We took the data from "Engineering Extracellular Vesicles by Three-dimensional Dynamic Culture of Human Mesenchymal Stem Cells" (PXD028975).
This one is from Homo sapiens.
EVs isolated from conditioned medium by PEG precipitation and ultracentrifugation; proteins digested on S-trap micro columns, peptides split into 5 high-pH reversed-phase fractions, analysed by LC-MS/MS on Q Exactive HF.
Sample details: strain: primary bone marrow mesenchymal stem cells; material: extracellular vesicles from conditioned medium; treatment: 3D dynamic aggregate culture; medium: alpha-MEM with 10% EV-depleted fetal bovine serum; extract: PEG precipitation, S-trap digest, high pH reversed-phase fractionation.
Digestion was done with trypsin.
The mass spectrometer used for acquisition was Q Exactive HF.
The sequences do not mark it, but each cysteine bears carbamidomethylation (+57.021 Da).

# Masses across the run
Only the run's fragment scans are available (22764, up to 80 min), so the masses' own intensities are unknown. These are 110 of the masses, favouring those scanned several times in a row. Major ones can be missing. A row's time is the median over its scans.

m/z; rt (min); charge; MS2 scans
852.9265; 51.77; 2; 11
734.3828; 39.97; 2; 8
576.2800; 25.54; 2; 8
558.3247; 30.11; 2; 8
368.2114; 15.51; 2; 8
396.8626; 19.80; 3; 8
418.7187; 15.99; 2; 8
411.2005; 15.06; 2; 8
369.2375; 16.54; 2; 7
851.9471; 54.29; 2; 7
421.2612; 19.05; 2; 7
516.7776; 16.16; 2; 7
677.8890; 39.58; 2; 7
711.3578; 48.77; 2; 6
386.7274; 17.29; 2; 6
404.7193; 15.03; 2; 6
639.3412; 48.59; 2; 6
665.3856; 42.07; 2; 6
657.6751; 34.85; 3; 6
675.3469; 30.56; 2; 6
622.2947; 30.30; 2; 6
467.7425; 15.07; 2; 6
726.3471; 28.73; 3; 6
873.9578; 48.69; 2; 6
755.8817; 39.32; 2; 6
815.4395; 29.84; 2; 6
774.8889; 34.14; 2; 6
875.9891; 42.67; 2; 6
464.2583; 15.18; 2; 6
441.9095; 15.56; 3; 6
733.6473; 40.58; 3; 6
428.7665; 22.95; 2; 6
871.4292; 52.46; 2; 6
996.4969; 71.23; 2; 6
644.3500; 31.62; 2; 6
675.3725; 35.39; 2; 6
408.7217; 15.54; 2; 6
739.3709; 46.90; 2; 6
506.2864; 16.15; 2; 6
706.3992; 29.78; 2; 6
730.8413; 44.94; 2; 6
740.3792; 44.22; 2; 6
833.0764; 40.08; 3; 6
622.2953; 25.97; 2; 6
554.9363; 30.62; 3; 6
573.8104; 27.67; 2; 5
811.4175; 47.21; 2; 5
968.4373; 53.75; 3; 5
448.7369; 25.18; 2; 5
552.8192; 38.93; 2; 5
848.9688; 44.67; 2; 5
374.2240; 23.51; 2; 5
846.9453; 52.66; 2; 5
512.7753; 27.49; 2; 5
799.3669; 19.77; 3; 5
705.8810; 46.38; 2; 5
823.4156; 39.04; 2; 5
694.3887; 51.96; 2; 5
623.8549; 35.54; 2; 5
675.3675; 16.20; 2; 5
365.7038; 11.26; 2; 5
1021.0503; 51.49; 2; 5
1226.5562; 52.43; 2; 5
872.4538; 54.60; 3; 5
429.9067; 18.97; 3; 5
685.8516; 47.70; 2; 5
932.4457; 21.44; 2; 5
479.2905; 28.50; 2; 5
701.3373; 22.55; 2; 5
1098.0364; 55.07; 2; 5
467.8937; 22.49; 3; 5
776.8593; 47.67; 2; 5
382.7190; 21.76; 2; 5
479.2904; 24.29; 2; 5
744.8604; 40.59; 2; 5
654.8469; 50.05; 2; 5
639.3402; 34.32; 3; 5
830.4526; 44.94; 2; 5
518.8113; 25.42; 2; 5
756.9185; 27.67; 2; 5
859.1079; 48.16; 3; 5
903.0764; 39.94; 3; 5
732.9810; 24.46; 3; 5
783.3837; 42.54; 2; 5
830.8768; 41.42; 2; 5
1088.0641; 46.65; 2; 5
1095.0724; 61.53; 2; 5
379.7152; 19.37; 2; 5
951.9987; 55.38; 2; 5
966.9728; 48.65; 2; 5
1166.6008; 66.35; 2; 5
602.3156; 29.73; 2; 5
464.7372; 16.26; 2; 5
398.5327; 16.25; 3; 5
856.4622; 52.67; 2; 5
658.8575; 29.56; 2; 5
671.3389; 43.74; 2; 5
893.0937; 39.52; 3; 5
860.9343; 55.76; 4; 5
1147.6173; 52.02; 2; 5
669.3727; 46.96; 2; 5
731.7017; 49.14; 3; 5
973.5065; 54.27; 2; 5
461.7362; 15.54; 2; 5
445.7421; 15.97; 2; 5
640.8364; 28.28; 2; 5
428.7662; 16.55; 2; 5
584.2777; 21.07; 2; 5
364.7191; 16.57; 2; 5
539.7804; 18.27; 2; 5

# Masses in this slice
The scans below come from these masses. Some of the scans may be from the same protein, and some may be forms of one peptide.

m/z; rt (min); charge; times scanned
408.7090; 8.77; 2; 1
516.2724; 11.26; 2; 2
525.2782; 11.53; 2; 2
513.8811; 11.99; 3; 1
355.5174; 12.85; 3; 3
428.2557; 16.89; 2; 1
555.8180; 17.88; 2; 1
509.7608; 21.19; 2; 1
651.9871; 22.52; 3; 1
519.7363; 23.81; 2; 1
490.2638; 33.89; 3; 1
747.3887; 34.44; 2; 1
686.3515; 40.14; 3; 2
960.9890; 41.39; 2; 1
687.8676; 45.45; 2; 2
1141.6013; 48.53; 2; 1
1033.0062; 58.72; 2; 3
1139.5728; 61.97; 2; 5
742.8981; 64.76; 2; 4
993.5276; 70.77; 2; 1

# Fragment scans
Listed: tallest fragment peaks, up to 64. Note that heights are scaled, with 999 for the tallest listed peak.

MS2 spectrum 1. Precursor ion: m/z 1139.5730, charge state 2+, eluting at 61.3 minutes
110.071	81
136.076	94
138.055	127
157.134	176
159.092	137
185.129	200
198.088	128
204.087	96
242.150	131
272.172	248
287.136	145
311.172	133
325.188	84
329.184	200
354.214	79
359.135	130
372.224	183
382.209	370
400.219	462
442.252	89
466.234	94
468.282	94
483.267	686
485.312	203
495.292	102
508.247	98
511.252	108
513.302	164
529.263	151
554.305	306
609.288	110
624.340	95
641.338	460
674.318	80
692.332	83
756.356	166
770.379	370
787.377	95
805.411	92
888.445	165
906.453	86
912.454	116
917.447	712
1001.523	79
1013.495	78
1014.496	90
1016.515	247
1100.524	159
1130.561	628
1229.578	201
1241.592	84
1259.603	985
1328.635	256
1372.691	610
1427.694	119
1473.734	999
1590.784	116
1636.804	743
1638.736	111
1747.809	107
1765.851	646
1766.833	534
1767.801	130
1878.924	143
Assignments: 136.076 imm(Y); 157.134 a2; 185.129 b2; 242.150 b3; 272.172 y2; 311.172 b4-H2O; 329.184 b4; 372.224 a5; 382.209 b5-H2O; 400.219 b5; 483.267 y4; 485.312 a6; 495.292 b6-H2O; 513.302 b6; 554.305 y5; 624.340 b7-H2O; 641.338 y6; 770.379 y7; 805.411 b8; 888.445 b9-H2O; 906.453 b9; 917.447 y8; 1001.523 b10-H2O; 1016.515 y9; 1130.561 y10; 1241.592 y11-H2O; 1259.603 y11; 1372.691 y12; 1473.734 y13; 1636.804 y14; 1765.851 y15; 1878.924 y16
ID: ALGSAIEYTIENVFESAPNPR
Conf.: almost certain, 99%
From: Collagen alpha-3(VI) chain (COL6A3, P12111)

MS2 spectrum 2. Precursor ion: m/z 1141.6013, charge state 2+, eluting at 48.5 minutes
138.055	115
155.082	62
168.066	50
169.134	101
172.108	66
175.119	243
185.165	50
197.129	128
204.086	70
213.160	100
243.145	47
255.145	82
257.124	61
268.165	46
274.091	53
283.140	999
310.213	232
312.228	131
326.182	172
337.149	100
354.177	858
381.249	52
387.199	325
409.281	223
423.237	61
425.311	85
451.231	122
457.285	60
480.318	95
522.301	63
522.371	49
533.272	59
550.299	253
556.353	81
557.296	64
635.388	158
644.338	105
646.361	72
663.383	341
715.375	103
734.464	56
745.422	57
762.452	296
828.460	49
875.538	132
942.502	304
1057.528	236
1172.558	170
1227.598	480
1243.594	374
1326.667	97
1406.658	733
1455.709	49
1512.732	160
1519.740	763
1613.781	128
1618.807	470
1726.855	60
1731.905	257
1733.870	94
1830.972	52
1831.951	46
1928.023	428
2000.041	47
Assignments: 175.119 y1; 185.165 a2; 213.160 b2; 312.228 b3; 425.311 b4; 556.353 b5; 1227.598 y10; 1326.667 y11; 1455.709 y12; 1512.732 y13; 1613.781 y14; 1726.855 y15
ID: IVVLMLTGEVPEQQLEEAQR
Conf.: highly likely, 90%
From: Collagen alpha-3(VI) chain (COL6A3, P12111)

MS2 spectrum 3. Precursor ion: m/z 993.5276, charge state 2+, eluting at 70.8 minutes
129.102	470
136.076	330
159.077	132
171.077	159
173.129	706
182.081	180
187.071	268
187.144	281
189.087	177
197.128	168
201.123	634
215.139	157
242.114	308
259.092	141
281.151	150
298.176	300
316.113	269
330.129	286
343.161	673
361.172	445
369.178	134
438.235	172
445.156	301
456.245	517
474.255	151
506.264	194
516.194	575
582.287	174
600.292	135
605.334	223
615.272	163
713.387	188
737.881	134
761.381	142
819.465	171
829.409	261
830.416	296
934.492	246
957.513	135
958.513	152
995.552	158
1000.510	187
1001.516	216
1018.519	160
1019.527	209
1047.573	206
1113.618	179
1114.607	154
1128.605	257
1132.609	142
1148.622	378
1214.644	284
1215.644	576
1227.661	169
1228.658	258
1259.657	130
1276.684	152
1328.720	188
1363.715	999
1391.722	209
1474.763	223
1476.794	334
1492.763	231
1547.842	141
Assignments: 129.102 y1-H2O; 173.129 a2; 201.123 b2; 298.176 b3
ID: ISPVMEAEELTNDILAIK
Conf.: about even, 60%
Other possibilities: another sequence or form (about even, 40%)
From: Arf-GAP with Rho-GAP domain, ANK repeat and PH domain-containing protein 2 (ARAP2, Q8WZ64), if the peptide is right

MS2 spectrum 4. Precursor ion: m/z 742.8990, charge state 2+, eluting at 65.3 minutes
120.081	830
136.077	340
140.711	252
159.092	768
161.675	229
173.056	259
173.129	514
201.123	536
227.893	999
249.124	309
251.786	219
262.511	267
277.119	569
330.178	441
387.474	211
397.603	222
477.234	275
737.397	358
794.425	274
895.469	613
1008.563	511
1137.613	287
Assignments: 120.081 imm(F); 136.077 imm(Y); 173.129 a2; 201.123 b2; 249.124 TF internal; 277.119 FE internal; 330.178 b3-H2O; 477.234 b4; 794.425 y6; 895.469 y7; 1008.563 y8; 1137.613 y9
ID: VTFELTYEELLK
Conf.: highly likely, 90%
From: Inter-alpha-trypsin inhibitor heavy chain H3 (ITIH3, Q06033)

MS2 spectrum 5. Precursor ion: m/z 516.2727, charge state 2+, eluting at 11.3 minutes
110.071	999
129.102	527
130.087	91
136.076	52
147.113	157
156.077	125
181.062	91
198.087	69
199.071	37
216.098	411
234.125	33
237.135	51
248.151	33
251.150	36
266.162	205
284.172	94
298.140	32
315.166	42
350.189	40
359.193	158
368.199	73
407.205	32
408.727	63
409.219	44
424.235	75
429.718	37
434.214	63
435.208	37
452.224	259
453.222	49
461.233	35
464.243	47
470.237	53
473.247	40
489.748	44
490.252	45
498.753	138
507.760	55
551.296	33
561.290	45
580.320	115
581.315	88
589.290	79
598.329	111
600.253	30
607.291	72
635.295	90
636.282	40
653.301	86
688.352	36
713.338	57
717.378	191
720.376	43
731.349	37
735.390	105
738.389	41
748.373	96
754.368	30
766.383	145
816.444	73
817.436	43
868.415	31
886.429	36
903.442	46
Assignments: 110.071 imm(H); 129.102 y1-H2O; 130.087 y1-NH3; 147.113 y1; 248.151 b2-H2O; 251.150 HL internal; 266.162 b2; 298.140 y3-NH3; 315.166 y3; 350.189 b6-H2O++; 359.193 b6++; 434.214 y4-H2O; 452.224 y4; 507.760 parent-NH3++; 580.320 b5; 635.295 y6-H2O; 653.301 y6; 717.378 b6; 748.373 y7-H2O; 766.383 y7; 903.442 y8
ID: KHLNSHE(-18.01)GK
Conf.: highly likely, 85%
Other possibilities: another sequence or form (less likely, 15%)
From: PR domain zinc finger protein 4 (PRDM4, Q9UKN5)

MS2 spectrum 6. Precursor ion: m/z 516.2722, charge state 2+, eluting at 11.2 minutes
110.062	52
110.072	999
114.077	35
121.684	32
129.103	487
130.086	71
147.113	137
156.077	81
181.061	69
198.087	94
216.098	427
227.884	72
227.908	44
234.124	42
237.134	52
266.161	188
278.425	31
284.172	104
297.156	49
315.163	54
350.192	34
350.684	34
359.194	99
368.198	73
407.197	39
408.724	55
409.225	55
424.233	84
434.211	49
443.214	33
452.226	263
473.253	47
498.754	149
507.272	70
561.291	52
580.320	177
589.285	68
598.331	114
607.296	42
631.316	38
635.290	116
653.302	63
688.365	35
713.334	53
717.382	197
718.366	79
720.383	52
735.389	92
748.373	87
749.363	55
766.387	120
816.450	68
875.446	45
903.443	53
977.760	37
Same precursor as scan 5 and at about the same time. The peaks in common include that scan's b6, b6++, y1, y3, y4, y6, y7 and y8.
Assignments: 110.072 imm(H); 129.103 y1-H2O; 130.086 y1-NH3; 147.113 y1; 266.161 b2; 297.156 y3-H2O; 315.163 y3; 350.192 b6-H2O++; 350.684 b6-NH3++; 359.194 b6++; 434.211 y4-H2O; 443.214 b8++; 452.226 y4; 507.272 parent-H2O++; 580.320 b5; 635.290 y6-H2O; 653.302 y6; 717.382 b6; 748.373 y7-H2O; 749.363 y7-NH3; 766.387 y7; 903.443 y8
ID: KHLNSHE(-18.01)GK
Conf.: highly likely, 90%
From: PR domain zinc finger protein 4 (PRDM4, Q9UKN5)

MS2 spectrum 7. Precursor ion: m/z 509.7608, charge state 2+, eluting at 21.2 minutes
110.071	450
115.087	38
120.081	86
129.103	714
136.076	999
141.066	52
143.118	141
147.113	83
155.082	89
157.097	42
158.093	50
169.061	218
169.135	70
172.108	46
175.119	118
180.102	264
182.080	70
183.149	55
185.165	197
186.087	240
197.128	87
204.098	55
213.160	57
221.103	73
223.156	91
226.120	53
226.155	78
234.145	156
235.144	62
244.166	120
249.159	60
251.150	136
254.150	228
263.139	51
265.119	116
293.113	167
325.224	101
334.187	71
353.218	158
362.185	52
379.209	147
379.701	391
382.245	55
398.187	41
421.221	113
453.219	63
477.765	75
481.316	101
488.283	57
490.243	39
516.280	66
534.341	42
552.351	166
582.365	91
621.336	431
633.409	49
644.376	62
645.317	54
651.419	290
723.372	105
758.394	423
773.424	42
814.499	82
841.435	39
Assignments: 110.071 imm(H); 120.081 imm(F); 158.093 y1-NH3; 175.119 y1; 197.128 b2-CH4SO; 334.187 b3-CH4SO; 362.185 y3-NH3; 379.209 y3; 379.701 y6++; 398.187 b3; 421.221 y7-CH4SO++; 453.219 y7++; 477.765 parent-CH4SO++; 490.243 y4-H2O; 621.336 y5; 758.394 y6; 841.435 y7-CH4SO
ID: LM(+15.99)HLEFGR
Conf.: almost certain, 99%
From: Collagen alpha-3(VI) chain (COL6A3, P12111)

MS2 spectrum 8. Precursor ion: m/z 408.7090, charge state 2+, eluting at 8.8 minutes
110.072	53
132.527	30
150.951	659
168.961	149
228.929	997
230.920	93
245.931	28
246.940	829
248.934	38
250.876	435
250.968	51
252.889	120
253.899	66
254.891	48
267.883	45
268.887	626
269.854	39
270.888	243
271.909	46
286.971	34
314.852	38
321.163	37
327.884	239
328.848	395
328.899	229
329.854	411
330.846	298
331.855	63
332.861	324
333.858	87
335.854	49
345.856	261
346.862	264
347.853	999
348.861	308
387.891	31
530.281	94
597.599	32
Assignments: 110.072 imm(H); 321.163 y5-NH3++; 530.281 y4
ID: ASQHFAR
Conf.: about even, 60%
Other possibilities: another sequence or form (about even, 40%)
From: Collagen alpha-3(VI) chain (COL6A3, P12111), if the peptide is right

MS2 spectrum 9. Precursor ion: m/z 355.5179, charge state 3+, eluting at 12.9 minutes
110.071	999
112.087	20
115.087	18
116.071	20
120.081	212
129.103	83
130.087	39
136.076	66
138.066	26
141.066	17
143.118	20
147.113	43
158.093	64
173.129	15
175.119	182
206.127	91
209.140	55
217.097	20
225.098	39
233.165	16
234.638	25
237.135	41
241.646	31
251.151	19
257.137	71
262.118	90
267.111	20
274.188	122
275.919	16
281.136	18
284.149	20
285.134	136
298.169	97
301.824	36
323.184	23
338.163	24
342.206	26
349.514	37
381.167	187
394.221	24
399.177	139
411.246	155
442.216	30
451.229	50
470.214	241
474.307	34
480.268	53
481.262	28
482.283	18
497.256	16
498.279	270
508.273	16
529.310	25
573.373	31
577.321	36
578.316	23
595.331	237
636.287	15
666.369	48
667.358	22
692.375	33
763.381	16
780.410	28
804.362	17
Assignments: 110.071 imm(H); 112.087 imm(R-NH3); 120.081 imm(F); 158.093 y1-NH3; 175.119 y1; 206.127 y3++; 209.140 HV-CO internal; 225.098 SH internal; 237.135 HV internal; 257.137 a2; 262.118 FN internal; 274.188 y2; 285.134 b2; 298.169 y5++; 349.514 parent-H2O+++; 381.167 b3-H2O; 394.221 y3-NH3; 399.177 b3; 411.246 y3; 442.216 a4; 470.214 b4; 480.268 y4-H2O; 498.279 y4; 577.321 y5-H2O; 595.331 y5; 636.287 b6-H2O; 666.369 y6; 763.381 y7-NH3; 780.410 y7
ID: HFNAPSHVR
Conf.: almost certain, 99%
From: Ribosomal protein uL24-like (RPL26L1, Q9UNX3)

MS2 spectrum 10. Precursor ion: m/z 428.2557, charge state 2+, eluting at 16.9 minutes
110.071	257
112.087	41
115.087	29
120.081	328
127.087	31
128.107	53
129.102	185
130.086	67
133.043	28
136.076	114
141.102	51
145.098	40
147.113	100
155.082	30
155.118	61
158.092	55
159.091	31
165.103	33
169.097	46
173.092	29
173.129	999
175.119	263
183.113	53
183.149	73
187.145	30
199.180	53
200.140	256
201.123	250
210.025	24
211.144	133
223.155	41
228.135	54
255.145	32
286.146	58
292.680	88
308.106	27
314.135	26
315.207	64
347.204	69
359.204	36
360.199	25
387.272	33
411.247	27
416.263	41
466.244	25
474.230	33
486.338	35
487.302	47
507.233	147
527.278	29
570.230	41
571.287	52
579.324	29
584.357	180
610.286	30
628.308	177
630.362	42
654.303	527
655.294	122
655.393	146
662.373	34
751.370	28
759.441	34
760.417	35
Assignments: 112.087 imm(R-NH3); 158.092 y1-NH3; 173.129 a2; 175.119 y1; 183.113 b2-H2O; 201.123 b2; 292.680 y5++; 416.263 y3; 487.302 y4; 584.357 y5; 655.393 y6
ID: TVAPALQR
Conf.: almost certain, 99%
From: Integrin alpha-11 (ITGA11, Q9UKX5)

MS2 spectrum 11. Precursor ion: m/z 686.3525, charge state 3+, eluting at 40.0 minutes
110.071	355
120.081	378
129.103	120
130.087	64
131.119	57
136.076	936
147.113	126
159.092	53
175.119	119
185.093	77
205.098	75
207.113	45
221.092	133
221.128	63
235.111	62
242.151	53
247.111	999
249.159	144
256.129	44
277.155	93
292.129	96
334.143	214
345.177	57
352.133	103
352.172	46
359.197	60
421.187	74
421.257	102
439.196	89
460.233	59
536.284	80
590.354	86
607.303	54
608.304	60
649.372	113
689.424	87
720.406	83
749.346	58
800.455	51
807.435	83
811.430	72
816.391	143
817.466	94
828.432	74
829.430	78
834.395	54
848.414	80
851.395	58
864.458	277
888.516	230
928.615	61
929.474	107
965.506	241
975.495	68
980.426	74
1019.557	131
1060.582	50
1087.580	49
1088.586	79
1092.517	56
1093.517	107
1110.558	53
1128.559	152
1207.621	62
Assignments: 120.081 imm(F); 136.076 imm(Y); 175.119 y1; 421.257 y3; 536.284 y4; 649.372 y5; 720.406 y6; 807.435 y7; 816.391 b8; 864.458 y8; 929.474 b9; 965.506 y9; 1110.558 y10-H2O; 1128.559 y10
ID: M(+15.99)KPLDGSALYTGSALDFVR
Conf.: almost certain, 99%
From: Collagen alpha-3(VI) chain (COL6A3, P12111)

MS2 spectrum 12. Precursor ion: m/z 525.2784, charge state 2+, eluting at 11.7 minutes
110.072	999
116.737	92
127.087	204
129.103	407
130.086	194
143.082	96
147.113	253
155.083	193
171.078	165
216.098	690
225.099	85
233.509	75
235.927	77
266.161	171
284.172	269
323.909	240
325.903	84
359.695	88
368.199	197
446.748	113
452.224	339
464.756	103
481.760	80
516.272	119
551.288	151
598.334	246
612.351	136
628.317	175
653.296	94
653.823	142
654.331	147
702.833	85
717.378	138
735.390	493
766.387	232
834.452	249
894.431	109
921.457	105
Against scan 5, this peptide measures about 18.01 Da heavier. Recurring here: scan 5's b2, b6 and y1. Moved by the same mass: that scan's y8 to 921.457.
Assignments: 110.072 imm(H); 129.103 y1-H2O; 130.086 y1-NH3; 147.113 y1; 266.161 b2; 452.224 b8++; 516.272 parent-H2O++; 653.296 y6-H2O; 717.378 b6; 766.387 y7-H2O; 921.457 y8
ID: KHLNSHEGK
Conf.: more likely than not, 75%
Other possibilities: another sequence or form (less likely, 25%)
From: PR domain zinc finger protein 4 (PRDM4, Q9UKN5), if the peptide is right

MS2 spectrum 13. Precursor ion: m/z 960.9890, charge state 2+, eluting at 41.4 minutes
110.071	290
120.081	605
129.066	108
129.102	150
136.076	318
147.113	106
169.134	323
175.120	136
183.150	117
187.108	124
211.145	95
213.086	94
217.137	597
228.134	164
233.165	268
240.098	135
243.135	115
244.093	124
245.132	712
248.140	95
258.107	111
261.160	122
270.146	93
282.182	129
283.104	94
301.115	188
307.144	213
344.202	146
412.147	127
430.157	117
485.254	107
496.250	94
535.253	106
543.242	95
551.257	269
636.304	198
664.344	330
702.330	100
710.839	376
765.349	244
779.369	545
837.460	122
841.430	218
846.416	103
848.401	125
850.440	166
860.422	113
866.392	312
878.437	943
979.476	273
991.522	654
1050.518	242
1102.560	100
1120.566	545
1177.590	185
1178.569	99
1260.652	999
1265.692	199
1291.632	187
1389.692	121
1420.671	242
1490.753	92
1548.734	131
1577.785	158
Assignments: 129.102 y1-H2O; 147.113 y1; 217.137 a2; 245.132 b2; 282.182 PLA internal; 307.144 y2; 344.202 b3; 535.253 y4; 636.304 y5; 765.349 y6; 866.392 y7; 979.476 y8; 1050.518 y9; 1260.652 y11; 1389.692 y12; 1490.753 y13; 1577.785 y14
ID: LMVSTEPLALTETDICK
Conf.: almost certain, 99%
From: Collagen alpha-3(VI) chain (COL6A3, P12111)

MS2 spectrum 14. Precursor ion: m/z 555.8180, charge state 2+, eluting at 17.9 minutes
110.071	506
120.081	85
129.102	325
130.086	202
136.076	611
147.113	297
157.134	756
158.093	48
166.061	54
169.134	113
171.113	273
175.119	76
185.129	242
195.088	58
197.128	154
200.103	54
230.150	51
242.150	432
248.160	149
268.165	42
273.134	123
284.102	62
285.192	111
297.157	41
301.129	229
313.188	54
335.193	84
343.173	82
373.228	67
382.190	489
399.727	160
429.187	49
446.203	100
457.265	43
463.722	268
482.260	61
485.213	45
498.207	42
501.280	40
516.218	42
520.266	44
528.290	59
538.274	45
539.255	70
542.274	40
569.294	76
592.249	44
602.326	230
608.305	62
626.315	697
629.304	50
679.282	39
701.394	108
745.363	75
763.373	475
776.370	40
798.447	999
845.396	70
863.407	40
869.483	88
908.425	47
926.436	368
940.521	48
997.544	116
Assignments: 158.093 y1-NH3; 171.113 b2; 175.119 y1; 200.103 GAA internal; 242.150 b3; 268.165 APV internal; 285.192 a4; 297.157 GAAP internal; 313.188 b4; 399.727 y7++; 501.280 y4; 602.326 y5; 701.394 y6; 798.447 y7; 869.483 y8; 940.521 y9; 997.544 y10
ID: LGAAPVTQPTR
Conf.: almost certain, 99%
From: Collagen alpha-1(XVI) chain (COL16A1, Q07092)

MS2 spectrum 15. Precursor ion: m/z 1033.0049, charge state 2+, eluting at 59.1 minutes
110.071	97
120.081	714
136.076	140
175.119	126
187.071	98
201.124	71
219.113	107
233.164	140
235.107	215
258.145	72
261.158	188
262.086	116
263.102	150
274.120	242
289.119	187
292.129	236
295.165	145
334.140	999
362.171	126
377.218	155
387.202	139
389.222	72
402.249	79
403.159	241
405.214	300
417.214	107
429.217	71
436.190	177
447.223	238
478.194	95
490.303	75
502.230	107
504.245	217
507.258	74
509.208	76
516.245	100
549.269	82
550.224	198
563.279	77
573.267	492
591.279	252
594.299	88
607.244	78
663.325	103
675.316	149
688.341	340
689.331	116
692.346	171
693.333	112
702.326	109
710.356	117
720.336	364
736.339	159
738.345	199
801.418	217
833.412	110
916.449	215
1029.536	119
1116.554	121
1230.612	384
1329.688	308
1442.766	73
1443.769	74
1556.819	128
Assignments: 120.081 imm(F); 175.119 y1; 235.107 a2; 263.102 b2; 362.171 b3; 402.249 y3; 509.208 b4; 688.341 y6; 736.339 b6; 801.418 y7; 916.449 y8; 1029.536 y9; 1116.554 y10; 1230.612 y11; 1329.688 y12; 1442.766 y13; 1443.769 y13 iso1; 1556.819 y14
ID: DFVM(+15.99)NLVNSLDIGNDNIR
Conf.: almost certain, 99%
From: Collagen alpha-3(VI) chain (COL6A3, P12111)

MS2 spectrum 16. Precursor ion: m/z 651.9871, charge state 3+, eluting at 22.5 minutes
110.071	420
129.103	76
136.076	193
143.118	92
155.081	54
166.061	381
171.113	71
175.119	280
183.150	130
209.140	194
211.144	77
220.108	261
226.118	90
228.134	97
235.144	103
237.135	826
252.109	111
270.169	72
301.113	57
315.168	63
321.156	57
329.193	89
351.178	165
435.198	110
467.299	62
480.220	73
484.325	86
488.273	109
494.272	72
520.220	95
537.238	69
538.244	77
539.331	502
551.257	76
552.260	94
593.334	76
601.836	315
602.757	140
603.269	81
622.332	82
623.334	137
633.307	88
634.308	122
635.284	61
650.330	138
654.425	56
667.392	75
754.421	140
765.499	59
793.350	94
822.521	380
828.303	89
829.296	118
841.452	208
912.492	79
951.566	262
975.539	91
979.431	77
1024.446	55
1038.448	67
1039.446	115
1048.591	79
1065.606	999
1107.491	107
Assignments: 110.071 imm(H); 143.118 a2; 171.113 b2; 175.119 y1; 270.169 y5++; 329.193 y3; 494.272 b5; 539.331 y5; 593.334 b6; 635.284 b13-H2O++; 667.392 y6; 754.421 y7; 841.452 y8; 912.492 y9; 1024.446 b10-H2O
ID: VASVHVDCSSASSQPLGPR
Conf.: almost certain, 99%
From: Collagen alpha-1(XVI) chain (COL16A1, Q07092)

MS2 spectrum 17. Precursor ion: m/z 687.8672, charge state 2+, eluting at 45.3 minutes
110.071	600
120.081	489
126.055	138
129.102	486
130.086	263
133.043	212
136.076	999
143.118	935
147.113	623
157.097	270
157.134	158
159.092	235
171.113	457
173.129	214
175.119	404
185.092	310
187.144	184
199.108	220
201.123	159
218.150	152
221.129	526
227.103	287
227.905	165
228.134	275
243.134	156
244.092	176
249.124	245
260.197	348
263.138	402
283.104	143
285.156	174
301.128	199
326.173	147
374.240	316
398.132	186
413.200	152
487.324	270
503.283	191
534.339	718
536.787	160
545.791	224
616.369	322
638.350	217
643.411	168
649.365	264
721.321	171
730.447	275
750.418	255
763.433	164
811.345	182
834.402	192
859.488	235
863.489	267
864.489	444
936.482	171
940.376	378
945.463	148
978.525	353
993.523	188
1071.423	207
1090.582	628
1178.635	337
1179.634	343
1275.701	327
Assignments: 120.081 imm(F); 129.102 y1-H2O; 130.086 y1-NH3; 143.118 a2; 147.113 y1; 171.113 b2; 260.197 y2; 285.156 b3; 503.283 y4; 536.787 y9-H2O++; 545.791 y9++; 616.369 y5; 763.433 y6; 864.489 y7; 993.523 y8; 1090.582 y9
ID: GINPETFLNEIK
Conf.: almost certain, 99%
From: Integrin alpha-11 (ITGA11, Q9UKX5)

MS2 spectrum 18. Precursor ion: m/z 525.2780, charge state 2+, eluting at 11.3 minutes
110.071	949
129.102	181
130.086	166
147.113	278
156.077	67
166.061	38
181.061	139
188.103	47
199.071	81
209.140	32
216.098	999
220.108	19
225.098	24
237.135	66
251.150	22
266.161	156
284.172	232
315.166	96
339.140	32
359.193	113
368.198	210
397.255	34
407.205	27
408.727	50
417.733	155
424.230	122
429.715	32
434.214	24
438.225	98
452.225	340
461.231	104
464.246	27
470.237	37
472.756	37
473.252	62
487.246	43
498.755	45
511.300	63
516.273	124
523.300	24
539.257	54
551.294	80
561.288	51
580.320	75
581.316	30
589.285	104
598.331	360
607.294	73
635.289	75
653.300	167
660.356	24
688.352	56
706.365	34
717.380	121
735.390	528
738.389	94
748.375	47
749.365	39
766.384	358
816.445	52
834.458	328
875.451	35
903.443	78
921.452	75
Compared with scan 5, the neutral mass is about 18.01 Da heavier. Recurring here: that scan's b2, b5, b6, b6++ and y1. Moved by the same mass: that scan's y4 to 470.237, y8 to 921.452.
Assignments: 110.071 imm(H); 129.102 y1-H2O; 130.086 y1-NH3; 147.113 y1; 266.161 b2; 315.166 y3-H2O; 339.140 NSH internal; 359.193 b6++; 452.225 b8++; 461.231 y8++; 470.237 y4; 516.273 parent-H2O++; 539.257 y5-H2O; 580.320 b5; 653.300 y6-H2O; 717.380 b6; 766.384 y7-H2O; 875.451 a8; 903.443 b8; 921.452 y8
ID: KHLNSHEGK
Conf.: almost certain, 98%
From: PR domain zinc finger protein 4 (PRDM4, Q9UKN5)

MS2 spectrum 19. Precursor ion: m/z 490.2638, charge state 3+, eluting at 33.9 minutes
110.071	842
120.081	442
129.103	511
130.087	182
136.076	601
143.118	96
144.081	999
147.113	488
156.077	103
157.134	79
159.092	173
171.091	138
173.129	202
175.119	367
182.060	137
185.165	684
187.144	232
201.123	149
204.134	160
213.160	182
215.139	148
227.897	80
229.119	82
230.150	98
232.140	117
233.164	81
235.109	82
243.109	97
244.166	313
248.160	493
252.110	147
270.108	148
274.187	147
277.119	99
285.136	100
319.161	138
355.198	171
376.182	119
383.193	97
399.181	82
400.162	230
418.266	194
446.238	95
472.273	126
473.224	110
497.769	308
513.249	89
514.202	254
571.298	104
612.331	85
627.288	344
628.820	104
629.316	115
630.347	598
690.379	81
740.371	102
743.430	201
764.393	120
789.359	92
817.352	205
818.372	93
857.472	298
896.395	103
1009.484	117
Assignments: 110.071 imm(H); 120.081 imm(F); 129.103 y1-H2O; 130.087 y1-NH3; 147.113 y1; 185.165 a2; 201.123 y4-NH3++; 213.160 b2; 230.150 y2-H2O; 248.160 y2; 270.108 PDG internal; 383.193 LPDG internal; 399.181 FHN internal; 400.162 DFH internal; 418.266 y4; 497.769 y9++; 513.249 LDFH internal; 514.202 DFHN internal; 571.298 y10++; 612.331 y6-H2O; 628.820 y11++; 629.316 y11++ iso1; 630.347 y6; 743.430 y7; 857.472 y8
ID: VLDFHNLPDGITK
Conf.: almost certain, 99%
From: Collagen alpha-1(V) chain (COL5A1, P20908)

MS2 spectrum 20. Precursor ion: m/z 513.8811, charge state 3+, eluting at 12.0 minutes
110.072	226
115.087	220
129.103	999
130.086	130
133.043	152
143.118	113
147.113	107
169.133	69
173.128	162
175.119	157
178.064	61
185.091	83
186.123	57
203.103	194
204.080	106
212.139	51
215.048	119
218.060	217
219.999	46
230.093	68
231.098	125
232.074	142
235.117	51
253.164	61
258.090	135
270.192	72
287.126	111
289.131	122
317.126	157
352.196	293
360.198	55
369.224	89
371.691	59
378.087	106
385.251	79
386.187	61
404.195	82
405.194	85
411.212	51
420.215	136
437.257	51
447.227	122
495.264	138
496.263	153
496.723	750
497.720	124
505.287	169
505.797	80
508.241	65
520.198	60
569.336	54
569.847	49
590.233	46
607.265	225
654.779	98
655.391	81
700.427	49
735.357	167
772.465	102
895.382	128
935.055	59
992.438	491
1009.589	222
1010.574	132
Assignments: 133.043 imm(C(cam)); 175.119 y1; 204.080 a2; 232.074 b2; 317.126 CGV internal; 360.198 y3; 378.087 CCG internal; 386.187 PCK internal; 447.227 y4; 496.723 y8++; 590.233 y5-NH3; 607.265 y5; 654.779 y11++; 735.357 y6; 895.382 y7; 992.438 y8
ID: ACCGVPCKCSGQR
Conf.: almost certain, 99%
From: Collagen alpha-3(VI) chain (COL6A3, P12111)

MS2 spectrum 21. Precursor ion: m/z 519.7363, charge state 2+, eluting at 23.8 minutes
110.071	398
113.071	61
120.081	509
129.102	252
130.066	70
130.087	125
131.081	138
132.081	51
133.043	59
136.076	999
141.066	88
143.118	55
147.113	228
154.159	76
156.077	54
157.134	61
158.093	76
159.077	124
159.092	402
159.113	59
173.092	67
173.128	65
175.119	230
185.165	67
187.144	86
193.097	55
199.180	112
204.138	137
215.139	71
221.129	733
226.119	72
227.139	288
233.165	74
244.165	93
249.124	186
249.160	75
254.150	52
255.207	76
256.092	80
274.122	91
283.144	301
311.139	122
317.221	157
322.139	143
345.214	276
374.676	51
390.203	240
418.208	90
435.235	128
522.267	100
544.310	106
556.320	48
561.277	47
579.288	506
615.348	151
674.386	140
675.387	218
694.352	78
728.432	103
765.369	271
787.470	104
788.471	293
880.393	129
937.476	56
Assignments: 131.081 a2; 136.076 imm(Y); 141.066 b2-H2O; 158.093 y1-NH3; 159.077 b2; 159.092 imm(W); 175.119 y1; 256.092 b3-H2O; 374.676 y6-NH3++; 418.208 y3-NH3; 435.235 y3; 522.267 y4; 561.277 y5-H2O; 579.288 y5; 765.369 y6; 880.393 y7
ID: ASDWGSPYR
Conf.: almost certain, 99%
From: Protocadherin Fat 3 (FAT3, Q8TDW7)

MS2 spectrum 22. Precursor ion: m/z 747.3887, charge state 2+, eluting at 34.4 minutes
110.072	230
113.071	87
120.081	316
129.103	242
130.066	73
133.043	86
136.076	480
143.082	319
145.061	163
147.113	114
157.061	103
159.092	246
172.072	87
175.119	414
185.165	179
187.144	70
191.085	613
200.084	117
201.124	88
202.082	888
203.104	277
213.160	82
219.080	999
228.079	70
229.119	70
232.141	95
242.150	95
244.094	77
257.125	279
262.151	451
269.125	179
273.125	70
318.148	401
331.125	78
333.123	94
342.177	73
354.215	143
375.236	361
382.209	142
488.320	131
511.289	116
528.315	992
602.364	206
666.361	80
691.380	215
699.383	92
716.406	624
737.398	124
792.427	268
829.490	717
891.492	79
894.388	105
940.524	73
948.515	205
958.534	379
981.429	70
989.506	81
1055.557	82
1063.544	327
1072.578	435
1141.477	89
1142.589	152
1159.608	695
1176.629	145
Assignments: 129.103 y1-H2O; 136.076 imm(Y); 147.113 y1; 191.085 a2; 219.080 b2; 269.125 PGN internal; 318.148 b3; 382.209 PGNI internal; 511.289 y5-NH3; 528.315 y5; 691.380 y6; 792.427 y7; 891.492 y8; 948.515 y9; 1063.544 y10; 1159.608 y11-NH3; 1176.629 y11
ID: SMVIDGVTYPGNIK
Conf.: almost certain, 99%
From: Inter-alpha-trypsin inhibitor heavy chain H4 (ITIH4, Q3T052, Bos taurus), a common contaminant

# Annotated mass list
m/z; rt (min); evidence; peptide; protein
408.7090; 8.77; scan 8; ASQHFAR (uncertain); COL6A3, if the peptide is right
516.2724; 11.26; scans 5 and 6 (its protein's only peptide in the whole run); KHLNSHE(-18.01)GK; PRDM4 (rests on one peptide)
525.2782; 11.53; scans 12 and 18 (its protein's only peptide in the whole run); KHLNSHEGK; PRDM4 (rests on one peptide)
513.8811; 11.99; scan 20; ACCGVPCKCSGQR; COL6A3
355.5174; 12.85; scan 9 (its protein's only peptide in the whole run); HFNAPSHVR; RPL26L1 (rests on one peptide)
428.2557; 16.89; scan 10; TVAPALQR; ITGA11
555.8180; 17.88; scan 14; LGAAPVTQPTR; COL16A1
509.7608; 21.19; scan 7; LM(+15.99)HLEFGR; COL6A3
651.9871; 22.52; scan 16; VASVHVDCSSASSQPLGPR; COL16A1
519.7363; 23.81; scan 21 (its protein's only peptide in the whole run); ASDWGSPYR; FAT3 (rests on one peptide)
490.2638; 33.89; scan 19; VLDFHNLPDGITK; COL5A1
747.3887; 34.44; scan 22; SMVIDGVTYPGNIK; ITIH4 of Bos taurus, a contaminant
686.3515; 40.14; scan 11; M(+15.99)KPLDGSALYTGSALDFVR; COL6A3
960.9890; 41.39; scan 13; LMVSTEPLALTETDICK; COL6A3
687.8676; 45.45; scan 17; GINPETFLNEIK; ITGA11
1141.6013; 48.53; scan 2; IVVLMLTGEVPEQQLEEAQR; COL6A3
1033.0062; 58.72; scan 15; DFVM(+15.99)NLVNSLDIGNDNIR; COL6A3
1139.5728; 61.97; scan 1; ALGSAIEYTIENVFESAPNPR; COL6A3
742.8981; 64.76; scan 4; VTFELTYEELLK; ITIH3
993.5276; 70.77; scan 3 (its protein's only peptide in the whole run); ISPVMEAEELTNDILAIK (uncertain); ARAP2, if the peptide is right (rests on one peptide)

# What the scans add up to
- Scans 1, 2, 7, 11, 13, 15 and 20: 7 peptides of Collagen alpha-3(VI) chain (COL6A3, P12111). These scans cover residues 515-533, 660-677, 1991-1998, 2028-2040, 2714-2734, 2738-2757 and 3097-3113 of its 3177 residues. Scan 8 may belong here too.
- Scans 10 and 17: 2 peptides of Integrin alpha-11 (ITGA11, Q9UKX5). These scans cover residues 151-158 and 307-318 of its 1188 residues.
- Scans 14 and 16: 2 peptides of Collagen alpha-1(XVI) chain (COL16A1, Q07092). These scans cover residues 79-89 and 179-197 of its 1604 residues.